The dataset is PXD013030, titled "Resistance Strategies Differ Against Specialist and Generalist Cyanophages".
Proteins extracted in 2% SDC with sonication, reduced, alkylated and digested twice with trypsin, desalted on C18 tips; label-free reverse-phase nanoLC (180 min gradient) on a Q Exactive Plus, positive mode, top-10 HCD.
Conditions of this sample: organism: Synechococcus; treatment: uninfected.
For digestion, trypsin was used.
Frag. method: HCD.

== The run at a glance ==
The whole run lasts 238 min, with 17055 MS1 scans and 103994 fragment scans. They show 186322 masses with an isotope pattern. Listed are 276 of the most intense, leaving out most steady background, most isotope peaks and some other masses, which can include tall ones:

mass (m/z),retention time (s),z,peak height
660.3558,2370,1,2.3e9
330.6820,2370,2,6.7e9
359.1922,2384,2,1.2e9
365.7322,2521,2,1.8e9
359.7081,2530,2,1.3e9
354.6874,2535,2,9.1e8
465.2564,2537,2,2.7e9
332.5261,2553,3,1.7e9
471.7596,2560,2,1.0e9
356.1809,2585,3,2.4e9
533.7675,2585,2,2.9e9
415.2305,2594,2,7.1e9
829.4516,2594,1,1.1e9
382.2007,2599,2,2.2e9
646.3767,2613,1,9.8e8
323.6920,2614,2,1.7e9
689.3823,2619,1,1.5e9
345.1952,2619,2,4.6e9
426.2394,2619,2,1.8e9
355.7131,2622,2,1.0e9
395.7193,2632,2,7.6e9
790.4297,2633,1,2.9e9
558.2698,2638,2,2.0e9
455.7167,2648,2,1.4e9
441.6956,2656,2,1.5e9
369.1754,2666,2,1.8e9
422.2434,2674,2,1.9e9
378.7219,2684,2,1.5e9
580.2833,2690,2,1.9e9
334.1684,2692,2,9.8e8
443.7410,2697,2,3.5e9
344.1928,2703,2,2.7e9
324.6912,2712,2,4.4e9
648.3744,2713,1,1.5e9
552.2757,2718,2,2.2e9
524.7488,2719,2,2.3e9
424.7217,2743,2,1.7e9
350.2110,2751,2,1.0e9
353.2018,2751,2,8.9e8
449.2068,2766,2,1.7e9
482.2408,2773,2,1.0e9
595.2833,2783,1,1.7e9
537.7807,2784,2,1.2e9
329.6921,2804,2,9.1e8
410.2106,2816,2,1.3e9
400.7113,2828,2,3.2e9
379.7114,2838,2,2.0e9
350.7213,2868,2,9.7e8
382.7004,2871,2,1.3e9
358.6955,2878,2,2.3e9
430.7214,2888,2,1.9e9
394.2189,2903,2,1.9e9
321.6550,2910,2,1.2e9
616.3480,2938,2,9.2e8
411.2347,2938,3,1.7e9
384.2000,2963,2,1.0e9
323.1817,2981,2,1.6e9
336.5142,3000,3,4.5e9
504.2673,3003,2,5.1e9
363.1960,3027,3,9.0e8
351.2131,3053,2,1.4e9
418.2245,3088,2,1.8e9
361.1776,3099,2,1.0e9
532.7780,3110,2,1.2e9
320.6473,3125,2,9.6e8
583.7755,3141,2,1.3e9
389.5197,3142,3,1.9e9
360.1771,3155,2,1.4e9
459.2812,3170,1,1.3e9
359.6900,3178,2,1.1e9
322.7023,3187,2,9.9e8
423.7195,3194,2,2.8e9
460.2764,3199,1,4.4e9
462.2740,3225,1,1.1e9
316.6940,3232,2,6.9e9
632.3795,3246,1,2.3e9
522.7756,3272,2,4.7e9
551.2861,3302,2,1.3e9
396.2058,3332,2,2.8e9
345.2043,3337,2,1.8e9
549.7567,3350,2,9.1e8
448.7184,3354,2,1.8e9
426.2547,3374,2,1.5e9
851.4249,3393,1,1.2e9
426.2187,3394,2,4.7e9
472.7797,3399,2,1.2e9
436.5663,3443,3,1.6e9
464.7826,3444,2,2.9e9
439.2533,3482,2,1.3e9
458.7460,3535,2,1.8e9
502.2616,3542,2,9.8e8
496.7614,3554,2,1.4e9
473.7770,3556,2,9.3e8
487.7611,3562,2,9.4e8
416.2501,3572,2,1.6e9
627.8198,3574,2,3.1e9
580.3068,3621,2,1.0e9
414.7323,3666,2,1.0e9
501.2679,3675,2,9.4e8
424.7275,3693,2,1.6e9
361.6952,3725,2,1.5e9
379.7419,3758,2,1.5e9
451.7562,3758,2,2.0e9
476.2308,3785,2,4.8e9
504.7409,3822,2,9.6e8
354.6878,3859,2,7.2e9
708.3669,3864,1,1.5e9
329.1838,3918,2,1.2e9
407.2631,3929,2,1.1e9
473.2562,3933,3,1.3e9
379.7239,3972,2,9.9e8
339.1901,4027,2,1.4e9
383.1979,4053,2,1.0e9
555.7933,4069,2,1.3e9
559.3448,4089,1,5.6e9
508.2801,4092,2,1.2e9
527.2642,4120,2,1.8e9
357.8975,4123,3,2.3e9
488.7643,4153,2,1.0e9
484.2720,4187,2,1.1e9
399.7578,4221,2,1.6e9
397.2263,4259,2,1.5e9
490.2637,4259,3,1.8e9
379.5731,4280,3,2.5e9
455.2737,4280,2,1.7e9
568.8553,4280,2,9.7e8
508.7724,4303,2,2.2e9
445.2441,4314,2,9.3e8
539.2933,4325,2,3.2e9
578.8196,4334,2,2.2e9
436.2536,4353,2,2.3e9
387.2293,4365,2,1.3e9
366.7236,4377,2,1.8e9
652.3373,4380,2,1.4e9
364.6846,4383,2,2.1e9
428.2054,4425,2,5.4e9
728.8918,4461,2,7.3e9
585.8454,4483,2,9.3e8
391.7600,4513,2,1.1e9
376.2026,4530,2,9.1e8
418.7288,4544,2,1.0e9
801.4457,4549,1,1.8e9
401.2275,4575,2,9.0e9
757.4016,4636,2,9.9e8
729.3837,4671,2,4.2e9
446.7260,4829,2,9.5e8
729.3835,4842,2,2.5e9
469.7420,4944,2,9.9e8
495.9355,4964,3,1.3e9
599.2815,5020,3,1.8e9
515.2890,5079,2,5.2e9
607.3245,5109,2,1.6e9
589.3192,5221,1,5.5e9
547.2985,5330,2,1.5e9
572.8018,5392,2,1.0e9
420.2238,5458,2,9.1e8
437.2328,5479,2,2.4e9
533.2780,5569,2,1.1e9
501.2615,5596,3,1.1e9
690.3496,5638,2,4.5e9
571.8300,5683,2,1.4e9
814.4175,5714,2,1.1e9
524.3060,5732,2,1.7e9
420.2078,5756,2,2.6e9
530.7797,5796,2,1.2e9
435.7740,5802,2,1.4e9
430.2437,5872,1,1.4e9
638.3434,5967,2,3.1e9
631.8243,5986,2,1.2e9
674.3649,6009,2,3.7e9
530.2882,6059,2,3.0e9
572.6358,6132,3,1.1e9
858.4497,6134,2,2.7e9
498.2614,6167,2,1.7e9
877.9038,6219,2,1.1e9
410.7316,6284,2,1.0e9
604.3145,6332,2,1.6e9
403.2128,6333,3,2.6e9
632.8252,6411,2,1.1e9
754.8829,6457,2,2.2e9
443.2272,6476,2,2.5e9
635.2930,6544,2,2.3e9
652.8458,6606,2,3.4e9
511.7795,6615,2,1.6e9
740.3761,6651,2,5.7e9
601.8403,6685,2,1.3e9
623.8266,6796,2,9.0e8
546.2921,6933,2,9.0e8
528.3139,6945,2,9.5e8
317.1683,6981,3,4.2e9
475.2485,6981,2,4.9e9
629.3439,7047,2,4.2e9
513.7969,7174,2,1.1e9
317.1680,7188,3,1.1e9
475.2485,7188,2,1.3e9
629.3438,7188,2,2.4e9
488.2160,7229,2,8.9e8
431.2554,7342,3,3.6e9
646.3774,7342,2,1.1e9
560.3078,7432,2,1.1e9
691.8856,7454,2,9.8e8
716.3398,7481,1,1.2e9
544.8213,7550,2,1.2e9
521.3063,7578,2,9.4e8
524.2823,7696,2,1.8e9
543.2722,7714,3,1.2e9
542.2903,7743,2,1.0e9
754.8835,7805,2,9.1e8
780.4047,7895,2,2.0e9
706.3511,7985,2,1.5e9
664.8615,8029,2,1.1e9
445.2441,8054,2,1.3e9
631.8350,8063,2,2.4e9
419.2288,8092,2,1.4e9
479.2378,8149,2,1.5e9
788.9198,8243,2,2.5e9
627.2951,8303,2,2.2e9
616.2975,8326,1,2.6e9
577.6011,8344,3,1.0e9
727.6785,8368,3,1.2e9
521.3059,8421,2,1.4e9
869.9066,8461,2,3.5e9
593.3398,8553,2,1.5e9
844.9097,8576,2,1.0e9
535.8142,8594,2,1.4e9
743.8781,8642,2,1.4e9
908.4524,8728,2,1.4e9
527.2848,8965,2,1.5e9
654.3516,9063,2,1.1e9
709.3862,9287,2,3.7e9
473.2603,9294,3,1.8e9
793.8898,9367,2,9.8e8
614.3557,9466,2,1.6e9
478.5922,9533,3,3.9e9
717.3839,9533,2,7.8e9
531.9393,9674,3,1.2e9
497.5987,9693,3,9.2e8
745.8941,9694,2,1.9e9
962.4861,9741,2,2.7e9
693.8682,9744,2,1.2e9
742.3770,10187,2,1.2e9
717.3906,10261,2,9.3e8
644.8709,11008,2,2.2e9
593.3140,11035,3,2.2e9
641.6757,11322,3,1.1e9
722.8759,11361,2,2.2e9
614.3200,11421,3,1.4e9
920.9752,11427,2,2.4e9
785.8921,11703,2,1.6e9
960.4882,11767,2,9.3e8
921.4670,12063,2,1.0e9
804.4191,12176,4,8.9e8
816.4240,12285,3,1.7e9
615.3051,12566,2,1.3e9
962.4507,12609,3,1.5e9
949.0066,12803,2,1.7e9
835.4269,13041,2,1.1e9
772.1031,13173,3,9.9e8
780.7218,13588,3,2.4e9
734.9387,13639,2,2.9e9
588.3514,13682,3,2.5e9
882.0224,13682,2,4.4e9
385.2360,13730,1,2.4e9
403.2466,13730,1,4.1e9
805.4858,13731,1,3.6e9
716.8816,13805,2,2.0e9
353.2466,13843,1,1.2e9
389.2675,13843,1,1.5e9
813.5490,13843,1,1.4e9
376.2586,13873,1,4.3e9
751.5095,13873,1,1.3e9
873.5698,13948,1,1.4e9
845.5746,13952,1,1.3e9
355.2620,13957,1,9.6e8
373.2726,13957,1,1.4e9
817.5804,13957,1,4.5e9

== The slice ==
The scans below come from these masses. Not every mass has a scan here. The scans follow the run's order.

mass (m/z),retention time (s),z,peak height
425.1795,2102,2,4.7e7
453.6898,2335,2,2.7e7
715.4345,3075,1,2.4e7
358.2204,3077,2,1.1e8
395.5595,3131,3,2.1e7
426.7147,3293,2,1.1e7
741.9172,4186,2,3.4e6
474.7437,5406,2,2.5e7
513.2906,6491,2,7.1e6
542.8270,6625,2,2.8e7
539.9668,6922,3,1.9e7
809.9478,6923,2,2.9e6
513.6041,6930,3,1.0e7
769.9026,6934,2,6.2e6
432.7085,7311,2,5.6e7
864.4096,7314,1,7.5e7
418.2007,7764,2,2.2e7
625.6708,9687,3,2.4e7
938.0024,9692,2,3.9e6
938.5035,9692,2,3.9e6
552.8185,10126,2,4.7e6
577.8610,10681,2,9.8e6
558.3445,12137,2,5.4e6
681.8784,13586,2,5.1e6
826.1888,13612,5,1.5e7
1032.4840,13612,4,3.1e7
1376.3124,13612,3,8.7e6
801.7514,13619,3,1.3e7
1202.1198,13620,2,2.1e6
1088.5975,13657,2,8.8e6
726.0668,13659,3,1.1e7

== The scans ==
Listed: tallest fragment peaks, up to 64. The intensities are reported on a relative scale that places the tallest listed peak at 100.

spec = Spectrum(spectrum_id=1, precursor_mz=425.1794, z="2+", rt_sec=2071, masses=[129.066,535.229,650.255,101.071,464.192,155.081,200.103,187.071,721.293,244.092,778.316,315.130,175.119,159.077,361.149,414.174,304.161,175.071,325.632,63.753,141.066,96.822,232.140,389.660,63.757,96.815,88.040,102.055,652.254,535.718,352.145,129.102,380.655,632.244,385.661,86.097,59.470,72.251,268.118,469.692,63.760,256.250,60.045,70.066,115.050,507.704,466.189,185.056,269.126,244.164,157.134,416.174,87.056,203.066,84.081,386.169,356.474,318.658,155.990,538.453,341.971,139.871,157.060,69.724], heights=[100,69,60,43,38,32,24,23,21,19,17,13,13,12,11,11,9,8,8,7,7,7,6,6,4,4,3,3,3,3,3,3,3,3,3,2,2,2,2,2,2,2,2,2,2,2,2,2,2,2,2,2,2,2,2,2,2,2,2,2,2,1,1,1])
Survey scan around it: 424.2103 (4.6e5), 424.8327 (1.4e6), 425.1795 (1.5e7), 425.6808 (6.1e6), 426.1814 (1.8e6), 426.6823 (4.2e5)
Ion assignments: 175.119 y1; 304.161 y2; 464.192 y3; 535.229 y4; 268.118 y4++; 650.255 y5; 325.632 y5++; 721.293 y6; 361.149 y6++; 778.316 y7; 389.660 y7++; 129.066 b2; 200.103 b3; 315.130 b4; 386.169 b5; 632.244 y5-H2O; 352.145 y6-H2O++; 380.655 y7-H2O++; 101.071 a2; 416.174 precursor-H2O++; 159.077 internal AD-CO; 187.071 internal AD; 244.092 internal GAD; 88.040 immonium D; 102.055 immonium E
Interpretation: AGADAC[+57.0215]ER, probability 99%

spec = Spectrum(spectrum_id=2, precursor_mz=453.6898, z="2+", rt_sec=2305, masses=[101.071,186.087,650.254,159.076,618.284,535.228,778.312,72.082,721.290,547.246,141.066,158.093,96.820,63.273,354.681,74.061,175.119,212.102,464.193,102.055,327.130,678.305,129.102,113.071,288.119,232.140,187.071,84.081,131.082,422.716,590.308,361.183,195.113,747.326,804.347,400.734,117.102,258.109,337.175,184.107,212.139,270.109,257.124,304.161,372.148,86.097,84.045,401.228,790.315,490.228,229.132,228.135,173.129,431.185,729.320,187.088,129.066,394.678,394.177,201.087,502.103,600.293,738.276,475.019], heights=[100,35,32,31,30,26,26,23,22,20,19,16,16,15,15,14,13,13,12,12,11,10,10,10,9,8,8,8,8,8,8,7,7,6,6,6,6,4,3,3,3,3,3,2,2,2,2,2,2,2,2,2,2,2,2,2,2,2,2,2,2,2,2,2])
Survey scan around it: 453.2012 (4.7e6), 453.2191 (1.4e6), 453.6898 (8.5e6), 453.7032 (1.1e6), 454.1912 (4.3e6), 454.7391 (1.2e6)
Compared with scan 1, this peptide measures about 57.02 Da heavier. Shared peaks include that scan's y1, y2, y3, y4, y5, y6 and y7. Shifted by that mass: that scan's b2 to 186.087, b3 to 257.124, b4 to 372.148.
Ion assignments: 175.119 y1; 304.161 y2; 464.193 y3; 535.228 y4; 650.254 y5; 721.290 y6; 778.312 y7; 129.066 b1; 186.087 b2; 257.124 b3; 372.148 b4; 101.071 a1; 158.093 a2; 229.132 a3; 159.076 internal AD-CO; 187.071 internal AD; 258.109 internal ADA; 84.045 immonium E-H2O; 102.055 immonium E
Interpretation: [+57.0215]-AGADAC[+57.0215]ER, probability 85%

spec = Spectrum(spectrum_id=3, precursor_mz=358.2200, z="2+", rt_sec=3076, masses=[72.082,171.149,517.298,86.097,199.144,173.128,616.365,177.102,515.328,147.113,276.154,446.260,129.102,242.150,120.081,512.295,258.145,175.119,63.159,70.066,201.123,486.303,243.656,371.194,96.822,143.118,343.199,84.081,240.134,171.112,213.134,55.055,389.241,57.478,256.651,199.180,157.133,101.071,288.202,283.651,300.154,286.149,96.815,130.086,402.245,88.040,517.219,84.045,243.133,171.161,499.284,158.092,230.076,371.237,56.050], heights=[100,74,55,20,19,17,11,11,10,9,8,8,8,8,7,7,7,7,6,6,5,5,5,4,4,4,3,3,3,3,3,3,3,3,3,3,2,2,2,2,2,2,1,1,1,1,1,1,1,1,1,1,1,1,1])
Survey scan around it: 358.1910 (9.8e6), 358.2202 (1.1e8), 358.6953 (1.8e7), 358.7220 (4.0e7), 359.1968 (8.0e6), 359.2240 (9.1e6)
Ion assignments: 147.113 y1; 276.154 y2; 389.241 y3; 446.260 y4; 517.298 y5; 616.365 y6; 199.144 b2; 129.102 y1-H2O; 130.086 y1-NH3; 258.145 y2-H2O; 499.284 y5-H2O; 171.149 a2; 143.118 internal VA-CO; 171.112 internal VA; 242.150 internal AGL; 243.133 internal LE; 300.154 internal GLE; 371.194 internal AGLE; 72.082 immonium V; 84.045 immonium E-H2O; 84.081 immonium K-NH3; 86.097 immonium L/I
Interpretation: VVAGLEK, probability 99%

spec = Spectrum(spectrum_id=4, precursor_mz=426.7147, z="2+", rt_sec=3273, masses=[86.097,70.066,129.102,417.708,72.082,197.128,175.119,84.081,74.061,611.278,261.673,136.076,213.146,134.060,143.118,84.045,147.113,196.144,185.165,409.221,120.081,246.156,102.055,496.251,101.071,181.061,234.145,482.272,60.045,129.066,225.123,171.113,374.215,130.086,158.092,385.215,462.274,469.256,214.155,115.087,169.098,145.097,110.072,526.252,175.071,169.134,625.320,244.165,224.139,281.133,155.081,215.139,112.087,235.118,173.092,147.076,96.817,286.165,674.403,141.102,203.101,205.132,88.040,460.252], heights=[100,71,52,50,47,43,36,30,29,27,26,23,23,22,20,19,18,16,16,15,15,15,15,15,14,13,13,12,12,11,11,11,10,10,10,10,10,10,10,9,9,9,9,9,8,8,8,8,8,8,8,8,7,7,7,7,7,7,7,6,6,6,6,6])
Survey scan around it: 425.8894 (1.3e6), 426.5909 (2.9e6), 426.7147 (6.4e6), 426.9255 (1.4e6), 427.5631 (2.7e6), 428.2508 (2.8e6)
Ion assignments: 175.119 y1; 246.156 y2; 409.221 y3; 496.251 y4; 611.278 y5; 158.092 y1-NH3; 224.139 b2-H2O; 225.123 b2-NH3; 101.071 a1; 214.155 a2; 417.708 precursor-H2O++; 60.045 immonium S; 84.045 immonium Q-NH3; 86.097 immonium L/I; 88.040 immonium D; 112.087 immonium R-NH3; 136.076 immonium Y
Interpretation: QLDSYAR, probability 99%

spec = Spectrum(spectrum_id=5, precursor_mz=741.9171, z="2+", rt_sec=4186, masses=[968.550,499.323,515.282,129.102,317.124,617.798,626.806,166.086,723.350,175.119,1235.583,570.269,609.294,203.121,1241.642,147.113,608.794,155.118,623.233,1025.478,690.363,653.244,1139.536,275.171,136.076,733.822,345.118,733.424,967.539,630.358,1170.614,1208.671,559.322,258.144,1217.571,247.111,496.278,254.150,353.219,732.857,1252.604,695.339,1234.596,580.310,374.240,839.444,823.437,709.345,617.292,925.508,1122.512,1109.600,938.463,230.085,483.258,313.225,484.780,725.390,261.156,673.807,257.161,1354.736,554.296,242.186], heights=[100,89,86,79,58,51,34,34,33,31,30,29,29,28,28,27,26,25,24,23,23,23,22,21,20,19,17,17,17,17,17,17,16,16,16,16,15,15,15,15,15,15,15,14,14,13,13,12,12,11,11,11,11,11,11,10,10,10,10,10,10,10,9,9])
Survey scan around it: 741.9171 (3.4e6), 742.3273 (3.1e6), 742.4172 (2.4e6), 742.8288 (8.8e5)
Ion assignments: 147.113 y1; 275.171 y2; 374.240 y3; 559.322 y5; 630.358 y6; 968.550 y9; 484.780 y9++; 1170.614 y11; 1241.642 y12; 1354.736 y13; 242.186 b2; 313.225 b3; 515.282 b5; 1109.600 b11; 1208.671 b12; 129.102 y1-H2O; 257.161 y2-H2O; 258.144 y2-NH3
Interpretation: KLASDPQLAGQVQK, probability 99%

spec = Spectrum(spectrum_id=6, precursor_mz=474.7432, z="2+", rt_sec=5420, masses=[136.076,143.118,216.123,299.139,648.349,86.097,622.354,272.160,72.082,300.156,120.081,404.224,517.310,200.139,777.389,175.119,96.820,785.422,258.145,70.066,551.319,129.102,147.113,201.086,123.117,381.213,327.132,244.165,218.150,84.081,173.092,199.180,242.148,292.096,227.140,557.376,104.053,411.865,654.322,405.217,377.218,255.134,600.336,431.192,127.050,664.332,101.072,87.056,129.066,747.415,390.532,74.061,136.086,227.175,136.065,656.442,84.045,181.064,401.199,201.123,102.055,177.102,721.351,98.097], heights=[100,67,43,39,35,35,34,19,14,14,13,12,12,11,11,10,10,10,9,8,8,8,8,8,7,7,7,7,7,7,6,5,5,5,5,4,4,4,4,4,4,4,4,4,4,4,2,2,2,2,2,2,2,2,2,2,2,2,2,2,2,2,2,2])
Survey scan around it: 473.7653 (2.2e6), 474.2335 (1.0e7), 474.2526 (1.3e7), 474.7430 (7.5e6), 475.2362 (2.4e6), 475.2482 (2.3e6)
Ion assignments: 147.113 y1; 218.150 y2; 381.213 y3; 551.319 y5; 622.354 y6; 785.422 y7; 327.132 b2; 129.102 y1-H2O; 200.139 y2-H2O; 201.123 y2-NH3; 299.139 a2; 242.148 internal AGL; 84.081 immonium K-NH3; 86.097 immonium L/I; 136.076 immonium Y
Interpretation: YYAGLYAK, probability 99%

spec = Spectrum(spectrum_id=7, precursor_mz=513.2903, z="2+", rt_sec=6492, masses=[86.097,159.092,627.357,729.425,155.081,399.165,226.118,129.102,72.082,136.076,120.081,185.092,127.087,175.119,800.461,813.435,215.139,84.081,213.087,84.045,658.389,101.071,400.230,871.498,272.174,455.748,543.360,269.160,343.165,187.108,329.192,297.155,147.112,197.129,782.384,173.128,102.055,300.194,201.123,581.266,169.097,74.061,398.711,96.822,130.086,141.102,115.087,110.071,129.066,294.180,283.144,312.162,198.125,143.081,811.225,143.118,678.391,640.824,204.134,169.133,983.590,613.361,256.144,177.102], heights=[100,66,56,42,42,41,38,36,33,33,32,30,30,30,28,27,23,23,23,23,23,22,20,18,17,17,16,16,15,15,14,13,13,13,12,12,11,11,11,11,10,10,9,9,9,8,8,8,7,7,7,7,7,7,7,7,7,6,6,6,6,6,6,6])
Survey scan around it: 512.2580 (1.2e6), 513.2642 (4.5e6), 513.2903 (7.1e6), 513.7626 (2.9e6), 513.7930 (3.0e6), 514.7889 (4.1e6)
Ion assignments: 175.119 y1; 543.360 y5; 658.389 y6; 729.425 y7; 800.461 y8; 871.498 y9; 155.081 b2; 226.118 b3; 297.155 b4; 127.087 a2; 198.125 a3; 269.160 a4; 86.097 immonium L/I
Interpretation: GPAAADALLAR, probability 99%

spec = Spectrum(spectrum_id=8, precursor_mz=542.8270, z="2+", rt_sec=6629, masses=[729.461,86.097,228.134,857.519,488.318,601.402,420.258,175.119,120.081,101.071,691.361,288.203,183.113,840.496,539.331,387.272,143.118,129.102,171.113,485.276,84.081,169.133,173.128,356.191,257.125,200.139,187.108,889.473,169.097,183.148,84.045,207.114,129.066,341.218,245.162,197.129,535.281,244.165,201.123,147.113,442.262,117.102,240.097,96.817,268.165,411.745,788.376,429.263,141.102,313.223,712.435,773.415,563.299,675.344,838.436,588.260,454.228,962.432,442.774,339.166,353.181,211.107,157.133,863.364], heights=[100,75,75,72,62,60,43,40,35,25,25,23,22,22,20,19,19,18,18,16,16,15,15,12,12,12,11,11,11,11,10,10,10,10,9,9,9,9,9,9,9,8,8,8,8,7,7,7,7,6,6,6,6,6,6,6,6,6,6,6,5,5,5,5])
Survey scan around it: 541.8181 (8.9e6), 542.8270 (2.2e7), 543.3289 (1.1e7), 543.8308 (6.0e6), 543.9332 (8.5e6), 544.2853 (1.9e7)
Ion assignments: 175.119 y1; 288.203 y2; 387.272 y3; 488.318 y4; 601.402 y5; 729.461 y6; 857.519 y7; 429.263 y7++; 129.066 b2; 228.134 b3; 356.191 b4; 712.435 y6-NH3; 840.496 y7-NH3; 420.258 y7-H2O++; 339.166 b4-NH3; 101.071 a2; 200.139 a3; 143.118 internal AV-CO; 171.113 internal AV; 173.128 internal TV-CO; 183.113 internal TV-H2O; 201.123 internal TV; 257.125 internal QQ; 84.045 immonium Q-NH3; 86.097 immonium L/I
Interpretation: GAVQQLTVIR, probability 99%
Looks chimeric with: GKAEDSISFGADSTLK, 3+, precursor 542.61. Ions: 147.113 y1; 563.299 y5; 588.260 b6; 691.361 y7; 788.376 b8

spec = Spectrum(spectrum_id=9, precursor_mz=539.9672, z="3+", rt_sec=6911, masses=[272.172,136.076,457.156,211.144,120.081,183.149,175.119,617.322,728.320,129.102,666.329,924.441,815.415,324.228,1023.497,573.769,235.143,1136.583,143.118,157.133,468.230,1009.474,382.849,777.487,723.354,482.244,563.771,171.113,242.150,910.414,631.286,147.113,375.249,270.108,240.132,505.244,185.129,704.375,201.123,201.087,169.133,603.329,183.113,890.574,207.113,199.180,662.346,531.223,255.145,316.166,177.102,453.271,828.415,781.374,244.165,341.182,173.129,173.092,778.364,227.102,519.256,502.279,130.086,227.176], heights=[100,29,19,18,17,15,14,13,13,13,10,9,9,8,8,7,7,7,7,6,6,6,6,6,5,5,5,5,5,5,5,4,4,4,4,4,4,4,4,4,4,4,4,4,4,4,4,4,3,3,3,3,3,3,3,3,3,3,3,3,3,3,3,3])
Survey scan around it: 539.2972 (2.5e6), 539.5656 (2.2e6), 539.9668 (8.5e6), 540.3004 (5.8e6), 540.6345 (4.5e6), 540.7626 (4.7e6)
Ion assignments: 175.119 y1; 272.172 y2; 728.320 y6; 924.441 y8; 704.375 y12++; 211.144 b2; 324.228 b3; 890.574 b8; 255.145 y2-NH3; 183.149 a2; 453.271 internal PLIE; 457.156 internal PEDD
Interpretation: LPLIEKPVPEDDPR, probability 90%

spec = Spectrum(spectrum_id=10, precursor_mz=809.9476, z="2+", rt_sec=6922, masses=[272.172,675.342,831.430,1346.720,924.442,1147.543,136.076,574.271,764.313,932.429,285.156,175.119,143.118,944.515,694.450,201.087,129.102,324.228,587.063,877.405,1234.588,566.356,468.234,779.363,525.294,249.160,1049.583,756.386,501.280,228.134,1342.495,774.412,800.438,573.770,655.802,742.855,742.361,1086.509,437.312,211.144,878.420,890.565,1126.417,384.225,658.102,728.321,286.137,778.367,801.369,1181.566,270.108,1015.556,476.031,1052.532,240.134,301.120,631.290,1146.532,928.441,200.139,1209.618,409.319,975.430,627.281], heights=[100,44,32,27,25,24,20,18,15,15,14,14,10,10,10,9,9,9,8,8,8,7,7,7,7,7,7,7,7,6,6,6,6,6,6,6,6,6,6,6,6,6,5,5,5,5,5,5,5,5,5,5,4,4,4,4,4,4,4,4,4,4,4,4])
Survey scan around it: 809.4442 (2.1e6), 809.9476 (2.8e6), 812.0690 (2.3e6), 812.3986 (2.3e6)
Ion assignments: 175.119 y1; 272.172 y2; 728.321 y6; 924.442 y8; 1052.532 y9; 211.144 b2; 324.228 b3; 437.312 b4; 566.356 b5; 694.450 b6; 890.565 b8; 1346.720 b12; 409.319 a4; 800.438 precursor-H2O++
Interpretation: LPLIEKPVPEDDPR picked at isotope +1, probability 99%

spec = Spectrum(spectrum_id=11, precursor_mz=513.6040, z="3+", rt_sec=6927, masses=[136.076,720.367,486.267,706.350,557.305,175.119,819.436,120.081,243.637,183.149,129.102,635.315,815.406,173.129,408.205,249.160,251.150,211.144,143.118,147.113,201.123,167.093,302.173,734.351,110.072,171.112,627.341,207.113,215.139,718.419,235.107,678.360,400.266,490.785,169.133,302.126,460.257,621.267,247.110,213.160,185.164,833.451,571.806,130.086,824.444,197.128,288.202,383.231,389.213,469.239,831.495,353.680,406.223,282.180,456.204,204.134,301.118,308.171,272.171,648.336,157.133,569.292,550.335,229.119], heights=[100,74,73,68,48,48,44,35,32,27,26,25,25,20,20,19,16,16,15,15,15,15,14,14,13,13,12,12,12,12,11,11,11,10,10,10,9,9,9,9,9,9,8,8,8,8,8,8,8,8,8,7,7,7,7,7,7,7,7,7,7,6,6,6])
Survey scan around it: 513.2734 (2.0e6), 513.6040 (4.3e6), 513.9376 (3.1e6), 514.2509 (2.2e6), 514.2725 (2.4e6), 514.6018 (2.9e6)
Ion assignments: 175.119 y1; 389.213 y3; 486.267 y4; 243.637 y4++; 557.305 y5; 720.367 y6; 833.451 y7; 251.150 b2; 635.315 b6; 706.350 b7; 353.680 b7++; 819.436 b8; 469.239 y4-NH3; 678.360 a7; 169.133 internal PV-CO; 183.149 internal LP-CO; 197.128 internal PV; 207.113 internal YA-CO; 211.144 internal LP; 235.107 internal YA; 569.292 internal PTGEAL; 110.072 immonium H; 136.076 immonium Y
Interpretation: HLPTGEALYAPVDR, probability 99%

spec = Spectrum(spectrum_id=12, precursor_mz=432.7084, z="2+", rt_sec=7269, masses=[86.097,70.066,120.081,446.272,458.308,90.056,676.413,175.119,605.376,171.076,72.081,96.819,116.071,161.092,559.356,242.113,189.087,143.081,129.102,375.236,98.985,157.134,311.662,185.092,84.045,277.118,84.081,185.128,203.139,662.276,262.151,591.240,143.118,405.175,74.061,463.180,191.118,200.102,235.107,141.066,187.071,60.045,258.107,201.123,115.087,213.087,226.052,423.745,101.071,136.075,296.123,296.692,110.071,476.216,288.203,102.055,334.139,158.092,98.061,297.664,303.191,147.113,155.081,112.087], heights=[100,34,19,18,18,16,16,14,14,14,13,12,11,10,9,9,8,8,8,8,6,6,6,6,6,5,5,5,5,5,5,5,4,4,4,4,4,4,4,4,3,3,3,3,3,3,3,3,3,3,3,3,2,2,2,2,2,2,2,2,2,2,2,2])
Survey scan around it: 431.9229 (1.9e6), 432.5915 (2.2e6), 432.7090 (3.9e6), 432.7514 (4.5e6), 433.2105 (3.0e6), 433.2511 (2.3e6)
Ion assignments: 90.056 y1; 203.139 y2; 187.071 b2; 334.139 b3; 463.180 b4; 591.240 b5; 662.276 b6; 185.128 y2-H2O; 405.175 internal FEQ; 476.216 internal FEQA; 84.045 immonium E-H2O; 86.097 immonium L/I; 101.071 immonium Q; 102.055 immonium E; 120.081 immonium F
Interpretation: ADFEQALA, probability 98%

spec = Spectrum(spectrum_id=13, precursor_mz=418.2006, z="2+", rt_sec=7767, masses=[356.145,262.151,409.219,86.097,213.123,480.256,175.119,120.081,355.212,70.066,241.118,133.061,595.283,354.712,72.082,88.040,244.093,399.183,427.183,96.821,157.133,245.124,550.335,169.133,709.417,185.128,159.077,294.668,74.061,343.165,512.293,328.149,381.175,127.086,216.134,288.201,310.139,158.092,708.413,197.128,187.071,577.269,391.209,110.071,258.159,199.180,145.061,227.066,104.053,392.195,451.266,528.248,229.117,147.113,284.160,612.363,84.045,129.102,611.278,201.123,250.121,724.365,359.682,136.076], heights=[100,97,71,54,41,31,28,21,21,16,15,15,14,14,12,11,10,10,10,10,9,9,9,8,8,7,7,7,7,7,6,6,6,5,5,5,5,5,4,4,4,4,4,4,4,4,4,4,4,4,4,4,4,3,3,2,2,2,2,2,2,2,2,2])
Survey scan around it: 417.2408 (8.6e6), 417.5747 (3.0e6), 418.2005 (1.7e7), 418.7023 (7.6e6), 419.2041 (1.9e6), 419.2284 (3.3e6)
Compared with scan 4, the neutral mass is about 17.03 Da lighter. Recurring here: scan 4's y1, y3 and y5.
Ion assignments: 175.119 y1; 409.219 y3; 611.278 y5; 724.365 y6; 427.183 b4; 158.092 y1-NH3; 391.209 y3-H2O; 392.195 y3-NH3; 84.045 a1; 197.128 a2; 86.097 immonium L/I; 88.040 immonium D; 136.076 immonium Y
Interpretation: [-17.0265]-QLDSYAR, probability 95%

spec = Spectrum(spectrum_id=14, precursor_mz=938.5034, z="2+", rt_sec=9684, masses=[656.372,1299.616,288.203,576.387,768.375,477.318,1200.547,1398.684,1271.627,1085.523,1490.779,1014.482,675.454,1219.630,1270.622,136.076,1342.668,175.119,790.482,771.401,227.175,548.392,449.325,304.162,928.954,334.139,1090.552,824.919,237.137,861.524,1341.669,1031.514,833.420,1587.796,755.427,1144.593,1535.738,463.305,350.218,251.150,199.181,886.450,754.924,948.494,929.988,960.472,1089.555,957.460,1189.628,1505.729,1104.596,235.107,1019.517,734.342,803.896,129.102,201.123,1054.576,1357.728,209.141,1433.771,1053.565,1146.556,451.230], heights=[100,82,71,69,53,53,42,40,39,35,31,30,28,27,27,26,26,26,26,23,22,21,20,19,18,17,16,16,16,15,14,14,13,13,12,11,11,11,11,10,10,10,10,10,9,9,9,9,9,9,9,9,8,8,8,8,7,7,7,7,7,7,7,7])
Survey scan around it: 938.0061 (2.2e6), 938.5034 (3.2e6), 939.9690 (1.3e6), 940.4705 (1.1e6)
Ion assignments: 175.119 y1; 288.203 y2; 656.372 y6; 771.401 y7; 957.460 y9; 1014.482 y10; 1085.523 y11; 1200.547 y12; 1299.616 y13; 1398.684 y14; 1535.738 y15; 768.375 y15++; 824.919 y16++; 227.175 b2; 477.318 b4; 576.387 b5; 675.454 b6; 790.482 b7; 861.524 b8; 1104.596 b11; 1219.630 b12; 1587.796 b16; 199.181 a2; 449.325 a4; 548.392 a5; 251.150 internal IH; 350.218 internal IHV; 451.230 internal HVVD; 463.305 internal LIHV
Interpretation: LLIHVVDAGADDPVGDLR picked at isotope +1, probability 99%

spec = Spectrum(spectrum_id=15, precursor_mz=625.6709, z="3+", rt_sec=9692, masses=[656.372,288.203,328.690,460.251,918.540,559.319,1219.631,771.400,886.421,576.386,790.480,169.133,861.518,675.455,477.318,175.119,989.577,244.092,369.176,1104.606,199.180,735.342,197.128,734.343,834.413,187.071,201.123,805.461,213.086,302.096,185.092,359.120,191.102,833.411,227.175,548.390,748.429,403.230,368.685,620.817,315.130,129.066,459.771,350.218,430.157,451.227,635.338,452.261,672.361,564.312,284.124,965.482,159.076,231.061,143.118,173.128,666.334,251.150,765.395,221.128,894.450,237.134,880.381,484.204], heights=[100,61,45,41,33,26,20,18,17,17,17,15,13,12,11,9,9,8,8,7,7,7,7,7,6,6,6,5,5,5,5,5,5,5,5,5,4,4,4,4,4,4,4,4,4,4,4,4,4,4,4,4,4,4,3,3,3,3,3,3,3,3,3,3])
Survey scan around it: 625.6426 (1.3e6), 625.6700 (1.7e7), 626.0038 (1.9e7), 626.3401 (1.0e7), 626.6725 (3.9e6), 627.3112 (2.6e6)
Ion assignments: 175.119 y1; 288.203 y2; 403.230 y3; 460.251 y4; 559.319 y5; 656.372 y6; 328.690 y6++; 771.400 y7; 886.421 y8; 227.175 b2; 477.318 b4; 576.386 b5; 675.455 b6; 790.480 b7; 861.518 b8; 918.540 b9; 459.771 b9++; 989.577 b10; 1104.606 b11; 1219.631 b12; 199.180 a2; 548.390 a5; 129.066 internal AG; 159.076 internal DA-CO; 169.133 internal PV-CO; 185.092 internal DP-CO; 187.071 internal DA; 197.128 internal PV; 213.086 internal DP; 231.061 internal DD; 237.134 internal HV; 244.092 internal DAG; 251.150 internal IH; 302.096 internal ADD; 315.130 internal DAGA; 350.218 internal IHV; 359.120 internal GADD; 369.176 internal DPVG; 451.227 internal HVVD
Interpretation: LLIHVVDAGADDPVGDLR, probability 99%

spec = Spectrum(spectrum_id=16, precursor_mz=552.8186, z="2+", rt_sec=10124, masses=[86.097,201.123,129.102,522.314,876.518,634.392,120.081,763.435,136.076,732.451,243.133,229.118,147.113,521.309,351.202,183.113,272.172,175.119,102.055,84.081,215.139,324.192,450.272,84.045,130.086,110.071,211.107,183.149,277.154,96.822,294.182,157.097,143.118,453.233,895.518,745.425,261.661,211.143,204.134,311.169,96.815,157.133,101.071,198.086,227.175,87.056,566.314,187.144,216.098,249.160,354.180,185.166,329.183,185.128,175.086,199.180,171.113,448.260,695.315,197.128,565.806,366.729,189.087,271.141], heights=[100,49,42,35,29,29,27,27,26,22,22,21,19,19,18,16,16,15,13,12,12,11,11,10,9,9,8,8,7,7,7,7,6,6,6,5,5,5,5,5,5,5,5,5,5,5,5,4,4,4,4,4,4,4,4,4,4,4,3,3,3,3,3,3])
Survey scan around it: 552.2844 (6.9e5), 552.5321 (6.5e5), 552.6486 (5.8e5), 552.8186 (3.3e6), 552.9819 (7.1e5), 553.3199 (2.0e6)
Ion assignments: 147.113 y1; 294.182 y2; 351.202 y3; 450.272 y4; 521.309 y5; 634.392 y6; 763.435 y7; 876.518 y8; 229.118 b2; 129.102 y1-H2O; 130.086 y1-NH3; 277.154 y2-NH3; 745.425 y7-H2O; 211.107 b2-H2O; 324.192 b3-H2O; 453.233 b4-H2O; 566.314 b5-H2O; 102.055 a1; 201.123 a2; 143.118 internal AV-CO; 157.097 internal VG; 157.133 internal LA-CO; 171.113 internal AV; 185.128 internal LA; 215.139 internal LE-CO; 243.133 internal LE; 84.045 immonium E-H2O; 84.081 immonium K-NH3; 86.097 immonium L/I; 120.081 immonium F
Interpretation: EVLELAVGFK, probability 99%

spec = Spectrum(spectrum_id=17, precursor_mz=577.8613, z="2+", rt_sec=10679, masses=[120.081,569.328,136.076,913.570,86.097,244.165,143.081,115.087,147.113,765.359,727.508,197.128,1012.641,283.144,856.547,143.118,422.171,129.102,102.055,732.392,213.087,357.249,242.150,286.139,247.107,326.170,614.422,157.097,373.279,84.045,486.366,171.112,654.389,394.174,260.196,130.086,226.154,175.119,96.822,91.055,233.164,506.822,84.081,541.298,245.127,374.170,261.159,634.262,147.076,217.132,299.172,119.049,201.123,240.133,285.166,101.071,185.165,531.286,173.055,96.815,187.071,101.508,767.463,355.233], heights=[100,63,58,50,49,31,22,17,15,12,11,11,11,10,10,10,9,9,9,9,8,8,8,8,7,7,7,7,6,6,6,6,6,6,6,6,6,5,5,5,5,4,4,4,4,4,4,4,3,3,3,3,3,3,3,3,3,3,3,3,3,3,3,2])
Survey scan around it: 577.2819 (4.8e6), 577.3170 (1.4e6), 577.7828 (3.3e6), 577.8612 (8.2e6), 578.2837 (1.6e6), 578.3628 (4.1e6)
Ion assignments: 147.113 y1; 260.196 y2; 373.279 y3; 486.366 y4; 614.422 y5; 727.508 y6; 856.547 y7; 913.570 y8; 1012.641 y9; 506.822 y9++; 143.081 b2; 242.150 b3; 299.172 b4; 541.298 b6; 129.102 y1-H2O; 130.086 y1-NH3; 115.087 a2; 286.139 internal VGQ[+0.9840]; 355.233 internal LQL; 84.045 immonium Q-NH3; 84.081 immonium K-NH3; 86.097 immonium L/I; 101.071 immonium Q
Interpretation: AAVGQ[+0.9840]LQLLIK, probability 99%

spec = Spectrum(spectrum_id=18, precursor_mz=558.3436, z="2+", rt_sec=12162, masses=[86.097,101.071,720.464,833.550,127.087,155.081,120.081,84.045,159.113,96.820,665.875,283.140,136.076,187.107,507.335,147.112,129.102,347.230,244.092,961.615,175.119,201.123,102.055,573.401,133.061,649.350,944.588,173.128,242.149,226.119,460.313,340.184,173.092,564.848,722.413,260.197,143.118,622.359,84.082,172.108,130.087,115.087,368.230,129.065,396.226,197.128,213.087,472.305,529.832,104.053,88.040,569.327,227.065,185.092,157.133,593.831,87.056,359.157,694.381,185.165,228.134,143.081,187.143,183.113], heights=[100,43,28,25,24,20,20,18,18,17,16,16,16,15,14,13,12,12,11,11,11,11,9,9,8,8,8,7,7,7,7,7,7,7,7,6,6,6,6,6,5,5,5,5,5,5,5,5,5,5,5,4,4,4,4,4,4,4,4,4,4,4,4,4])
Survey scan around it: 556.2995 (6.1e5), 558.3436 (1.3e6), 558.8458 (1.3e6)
Ion assignments: 147.112 y1; 260.197 y2; 347.230 y3; 460.313 y4; 573.401 y5; 720.464 y6; 833.550 y7; 961.615 y8; 529.832 y9++; 155.081 b2; 283.140 b3; 396.226 b4; 129.102 y1-H2O; 130.087 y1-NH3; 944.588 y8-NH3; 472.305 y8-H2O++; 127.087 a2; 368.230 a4; 173.128 internal LS-CO; 183.113 internal LS-H2O; 201.123 internal LS; 226.119 internal PQ; 242.149 internal QL; 84.045 immonium Q-NH3; 84.082 immonium K-NH3; 86.097 immonium L/I; 101.071 immonium Q; 120.081 immonium F
Interpretation: GPQLFLLSLK, probability 99%

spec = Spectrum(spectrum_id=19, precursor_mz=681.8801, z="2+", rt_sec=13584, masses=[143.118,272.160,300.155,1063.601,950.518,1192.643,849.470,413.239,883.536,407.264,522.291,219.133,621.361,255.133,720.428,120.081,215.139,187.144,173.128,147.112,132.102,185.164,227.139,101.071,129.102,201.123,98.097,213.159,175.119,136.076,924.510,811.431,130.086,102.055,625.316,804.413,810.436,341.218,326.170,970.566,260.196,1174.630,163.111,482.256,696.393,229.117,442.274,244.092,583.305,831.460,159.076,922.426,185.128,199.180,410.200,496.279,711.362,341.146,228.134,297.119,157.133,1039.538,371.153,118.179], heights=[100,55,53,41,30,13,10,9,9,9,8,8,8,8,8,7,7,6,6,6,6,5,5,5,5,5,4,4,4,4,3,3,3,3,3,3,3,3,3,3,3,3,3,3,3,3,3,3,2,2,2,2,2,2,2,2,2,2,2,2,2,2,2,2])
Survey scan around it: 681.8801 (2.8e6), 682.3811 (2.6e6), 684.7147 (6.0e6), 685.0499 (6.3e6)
Ion assignments: 147.112 y1; 260.196 y2; 407.264 y3; 522.291 y4; 621.361 y5; 720.428 y6; 849.470 y7; 950.518 y8; 1063.601 y9; 1192.643 y10; 300.155 b2; 413.239 b3; 129.102 y1-H2O; 130.086 y1-NH3; 831.460 y7-H2O; 1174.630 y10-H2O; 496.279 b4-H2O; 625.316 b5-H2O; 143.118 a1; 272.160 a2; 187.144 internal LT-CO; 201.123 internal EV-CO; 215.139 internal LT; 229.117 internal EV; 102.055 immonium E; 120.081 immonium F
Interpretation: [+57.0215]-LELTEVVDFLK, probability 80%

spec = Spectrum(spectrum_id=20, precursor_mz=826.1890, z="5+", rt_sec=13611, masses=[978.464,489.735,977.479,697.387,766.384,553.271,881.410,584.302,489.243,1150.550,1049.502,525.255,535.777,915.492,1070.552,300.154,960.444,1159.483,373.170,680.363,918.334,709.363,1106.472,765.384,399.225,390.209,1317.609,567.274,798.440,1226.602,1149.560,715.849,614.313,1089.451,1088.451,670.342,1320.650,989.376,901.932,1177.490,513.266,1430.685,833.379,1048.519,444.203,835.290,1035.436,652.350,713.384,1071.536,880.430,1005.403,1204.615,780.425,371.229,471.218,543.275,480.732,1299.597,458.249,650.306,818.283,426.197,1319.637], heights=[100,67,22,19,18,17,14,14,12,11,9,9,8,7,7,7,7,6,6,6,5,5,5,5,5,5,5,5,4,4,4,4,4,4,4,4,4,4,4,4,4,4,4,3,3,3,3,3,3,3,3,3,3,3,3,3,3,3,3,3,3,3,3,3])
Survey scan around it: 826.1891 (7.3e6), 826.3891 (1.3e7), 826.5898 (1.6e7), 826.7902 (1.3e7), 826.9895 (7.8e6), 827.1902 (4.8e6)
Ion assignments: 390.209 y3; 553.271 y4; 709.363 y6; 766.384 y7; 881.410 y8; 978.464 y9; 489.735 y9++; 1049.502 y10; 525.255 y10++; 1150.550 y11; 1320.650 y13; 300.154 b3; 399.225 b4; 513.266 b5; 584.302 b6; 697.387 b7; 798.440 b8; 1070.552 b11; 1317.609 b13; 1430.685 b14; 960.444 y9-H2O; 480.732 y9-H2O++; 567.274 b6-NH3; 680.363 b7-NH3; 780.425 b8-H2O; 371.229 a4; 373.170 internal VSDA; 426.197 internal PN[+0.9840]GGV
Interpretation: LDAVNAITSNASC[+57.0215]IVSDAVAGIC[+57.0215]C[+57.0215]ENTGLTAPN[+0.9840]GGVYTNR, probability 98%

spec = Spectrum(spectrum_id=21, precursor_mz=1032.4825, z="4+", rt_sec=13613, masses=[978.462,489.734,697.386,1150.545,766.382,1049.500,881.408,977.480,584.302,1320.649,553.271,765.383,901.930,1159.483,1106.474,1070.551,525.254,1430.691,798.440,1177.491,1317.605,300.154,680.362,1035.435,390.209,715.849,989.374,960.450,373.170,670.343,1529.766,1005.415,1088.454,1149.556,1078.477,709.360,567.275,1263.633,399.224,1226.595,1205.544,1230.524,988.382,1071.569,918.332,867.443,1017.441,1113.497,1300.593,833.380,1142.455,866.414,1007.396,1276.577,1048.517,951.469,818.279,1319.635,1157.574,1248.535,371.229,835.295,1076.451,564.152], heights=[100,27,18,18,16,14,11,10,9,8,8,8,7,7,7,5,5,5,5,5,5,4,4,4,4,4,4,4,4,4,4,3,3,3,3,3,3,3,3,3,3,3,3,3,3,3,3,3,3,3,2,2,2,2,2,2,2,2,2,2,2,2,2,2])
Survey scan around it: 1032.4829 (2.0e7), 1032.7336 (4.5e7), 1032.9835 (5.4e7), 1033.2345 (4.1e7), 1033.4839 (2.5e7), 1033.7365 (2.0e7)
Same neutral mass as scan 20, at another charge and at about the same time. Recurring here: scan 20's y7, y8, y9, y9++, y10, y10++, y11 and y13.
Ion assignments: 390.209 y3; 553.271 y4; 709.360 y6; 766.382 y7; 881.408 y8; 978.462 y9; 489.734 y9++; 1049.500 y10; 525.254 y10++; 1150.545 y11; 1263.633 y12; 1320.649 y13; 1113.497 y21++; 300.154 b3; 399.224 b4; 584.302 b6; 697.386 b7; 798.440 b8; 1070.551 b11; 1157.574 b12; 1317.605 b13; 1430.691 b14; 1529.766 b15; 960.450 y9-H2O; 567.275 b6-NH3; 680.362 b7-NH3; 371.229 a4; 373.170 internal VSDA; 564.152 internal C[+57.0215]C[+57.0215]EN
Interpretation: LDAVNAITSNASC[+57.0215]IVSDAVAGIC[+57.0215]C[+57.0215]ENTGLTAPN[+0.9840]GGVYTNR, probability 99%

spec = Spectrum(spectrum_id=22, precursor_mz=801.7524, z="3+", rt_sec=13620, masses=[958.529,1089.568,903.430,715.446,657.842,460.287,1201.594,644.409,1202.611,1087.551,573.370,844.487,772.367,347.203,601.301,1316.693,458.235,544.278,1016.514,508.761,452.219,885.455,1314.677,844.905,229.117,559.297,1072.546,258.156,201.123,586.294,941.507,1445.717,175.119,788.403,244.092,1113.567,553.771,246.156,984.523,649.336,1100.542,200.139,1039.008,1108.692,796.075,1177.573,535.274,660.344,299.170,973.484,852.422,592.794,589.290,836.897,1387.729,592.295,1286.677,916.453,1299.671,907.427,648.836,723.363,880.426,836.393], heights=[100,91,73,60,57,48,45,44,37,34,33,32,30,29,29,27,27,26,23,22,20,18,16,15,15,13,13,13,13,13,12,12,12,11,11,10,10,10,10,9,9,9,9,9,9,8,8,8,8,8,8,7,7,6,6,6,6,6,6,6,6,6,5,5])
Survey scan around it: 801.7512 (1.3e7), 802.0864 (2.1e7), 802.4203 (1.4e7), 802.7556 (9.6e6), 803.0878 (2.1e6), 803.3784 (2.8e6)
Ion assignments: 175.119 y1; 246.156 y2; 347.203 y3; 460.287 y4; 573.370 y5; 644.409 y6; 715.446 y7; 844.487 y8; 958.529 y9; 1089.568 y10; 1316.693 y12; 1387.729 y13; 258.156 b2; 559.297 b5; 660.344 b6; 788.403 b8; 903.430 b9; 452.219 b9++; 1016.514 b10; 508.761 b10++; 1087.551 b11; 544.278 b11++; 1201.594 b12; 601.301 b12++; 1314.677 b13; 657.842 b13++; 1445.717 b14; 723.363 b14++; 844.905 b16++; 880.426 b17++; 941.507 y9-NH3; 1072.546 y10-NH3; 1299.671 y12-NH3; 535.274 b11-H2O++; 592.295 b12-H2O++; 648.836 b13-H2O++; 836.393 b16-NH3++; 907.427 b18-NH3++; 1286.677 a13; 796.075 precursor-NH3+++; 201.123 internal DL-CO; 229.117 internal DL; 244.092 internal NE; 299.170 internal LAN; 592.794 b12-H2O++ isotope; 649.336 b13-H2O++ isotope; 836.897 b16-NH3++ isotope
Interpretation: RTPGFTGADLANLMNEAAILTAR, probability 99%

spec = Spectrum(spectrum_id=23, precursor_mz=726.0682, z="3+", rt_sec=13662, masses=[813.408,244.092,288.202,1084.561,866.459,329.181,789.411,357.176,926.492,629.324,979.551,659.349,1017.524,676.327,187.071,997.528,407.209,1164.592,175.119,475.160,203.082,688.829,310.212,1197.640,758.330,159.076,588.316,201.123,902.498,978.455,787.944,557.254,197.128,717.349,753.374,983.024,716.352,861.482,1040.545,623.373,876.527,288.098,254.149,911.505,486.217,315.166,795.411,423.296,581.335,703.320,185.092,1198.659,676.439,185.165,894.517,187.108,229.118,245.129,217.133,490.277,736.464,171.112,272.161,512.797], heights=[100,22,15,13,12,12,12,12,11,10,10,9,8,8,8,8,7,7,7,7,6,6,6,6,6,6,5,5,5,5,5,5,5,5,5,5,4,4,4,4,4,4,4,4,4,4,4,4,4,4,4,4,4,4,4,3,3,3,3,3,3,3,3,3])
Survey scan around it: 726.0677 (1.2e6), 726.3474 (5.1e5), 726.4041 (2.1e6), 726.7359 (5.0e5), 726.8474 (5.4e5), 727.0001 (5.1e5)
Ion assignments: 175.119 y1; 288.202 y2; 629.324 y5; 315.166 y5++; 716.352 y6; 813.408 y7; 407.209 y7++; 926.492 y8; 997.528 y9; 1084.561 y10; 1197.640 y11; 187.071 b2; 244.092 b3; 357.176 b4; 486.217 b5; 557.254 b6; 753.374 b8; 866.459 b9; 979.551 b10; 159.076 a2; 329.181 a4; 171.112 internal GI; 185.092 internal PS; 197.128 internal PV; 201.123 internal LS; 229.118 internal DL; 254.149 internal LSA-H2O; 272.161 internal LSA; 310.212 internal PVL; 423.296 internal PVLI
Interpretation: DAGIEAPVLILSALPSPEDLR, probability 99%

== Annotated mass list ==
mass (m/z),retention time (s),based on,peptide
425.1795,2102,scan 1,AGADAC[+57.0215]ER
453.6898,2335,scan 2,[+57.0215]-AGADAC[+57.0215]ER
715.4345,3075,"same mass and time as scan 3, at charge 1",VVAGLEK
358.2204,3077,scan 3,VVAGLEK
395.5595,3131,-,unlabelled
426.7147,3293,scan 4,QLDSYAR
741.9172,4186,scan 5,KLASDPQLAGQVQK
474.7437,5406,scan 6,YYAGLYAK
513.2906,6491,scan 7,GPAAADALLAR
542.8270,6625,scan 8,GAVQQLTVIR
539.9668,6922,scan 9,LPLIEKPVPEDDPR
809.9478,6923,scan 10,LPLIEKPVPEDDPR picked at isotope +1
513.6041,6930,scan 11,HLPTGEALYAPVDR
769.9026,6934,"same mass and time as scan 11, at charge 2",HLPTGEALYAPVDR
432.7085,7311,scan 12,ADFEQALA
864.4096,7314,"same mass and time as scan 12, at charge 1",ADFEQALA
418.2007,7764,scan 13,[-17.0265]-QLDSYAR
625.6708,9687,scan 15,LLIHVVDAGADDPVGDLR
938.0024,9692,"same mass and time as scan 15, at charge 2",LLIHVVDAGADDPVGDLR
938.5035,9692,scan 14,LLIHVVDAGADDPVGDLR picked at isotope +1
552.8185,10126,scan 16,EVLELAVGFK
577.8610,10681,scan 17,AAVGQ[+0.9840]LQLLIK
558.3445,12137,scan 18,GPQLFLLSLK
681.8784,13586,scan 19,[+57.0215]-LELTEVVDFLK (uncertain)
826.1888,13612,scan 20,LDAVNAITSNASC[+57.0215]IVSDAVAGIC[+57.0215]C[+57.0215]ENTGLTAPN[+0.9840]GGVYTNR
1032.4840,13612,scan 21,LDAVNAITSNASC[+57.0215]IVSDAVAGIC[+57.0215]C[+57.0215]ENTGLTAPN[+0.9840]GGVYTNR
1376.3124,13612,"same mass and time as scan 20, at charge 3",LDAVNAITSNASC[+57.0215]IVSDAVAGIC[+57.0215]C[+57.0215]ENTGLTAPN[+0.9840]GGVYTNR
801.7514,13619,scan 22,RTPGFTGADLANLMNEAAILTAR
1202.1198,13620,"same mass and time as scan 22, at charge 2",RTPGFTGADLANLMNEAAILTAR
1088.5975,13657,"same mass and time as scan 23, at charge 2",DAGIEAPVLILSALPSPEDLR
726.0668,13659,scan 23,DAGIEAPVLILSALPSPEDLR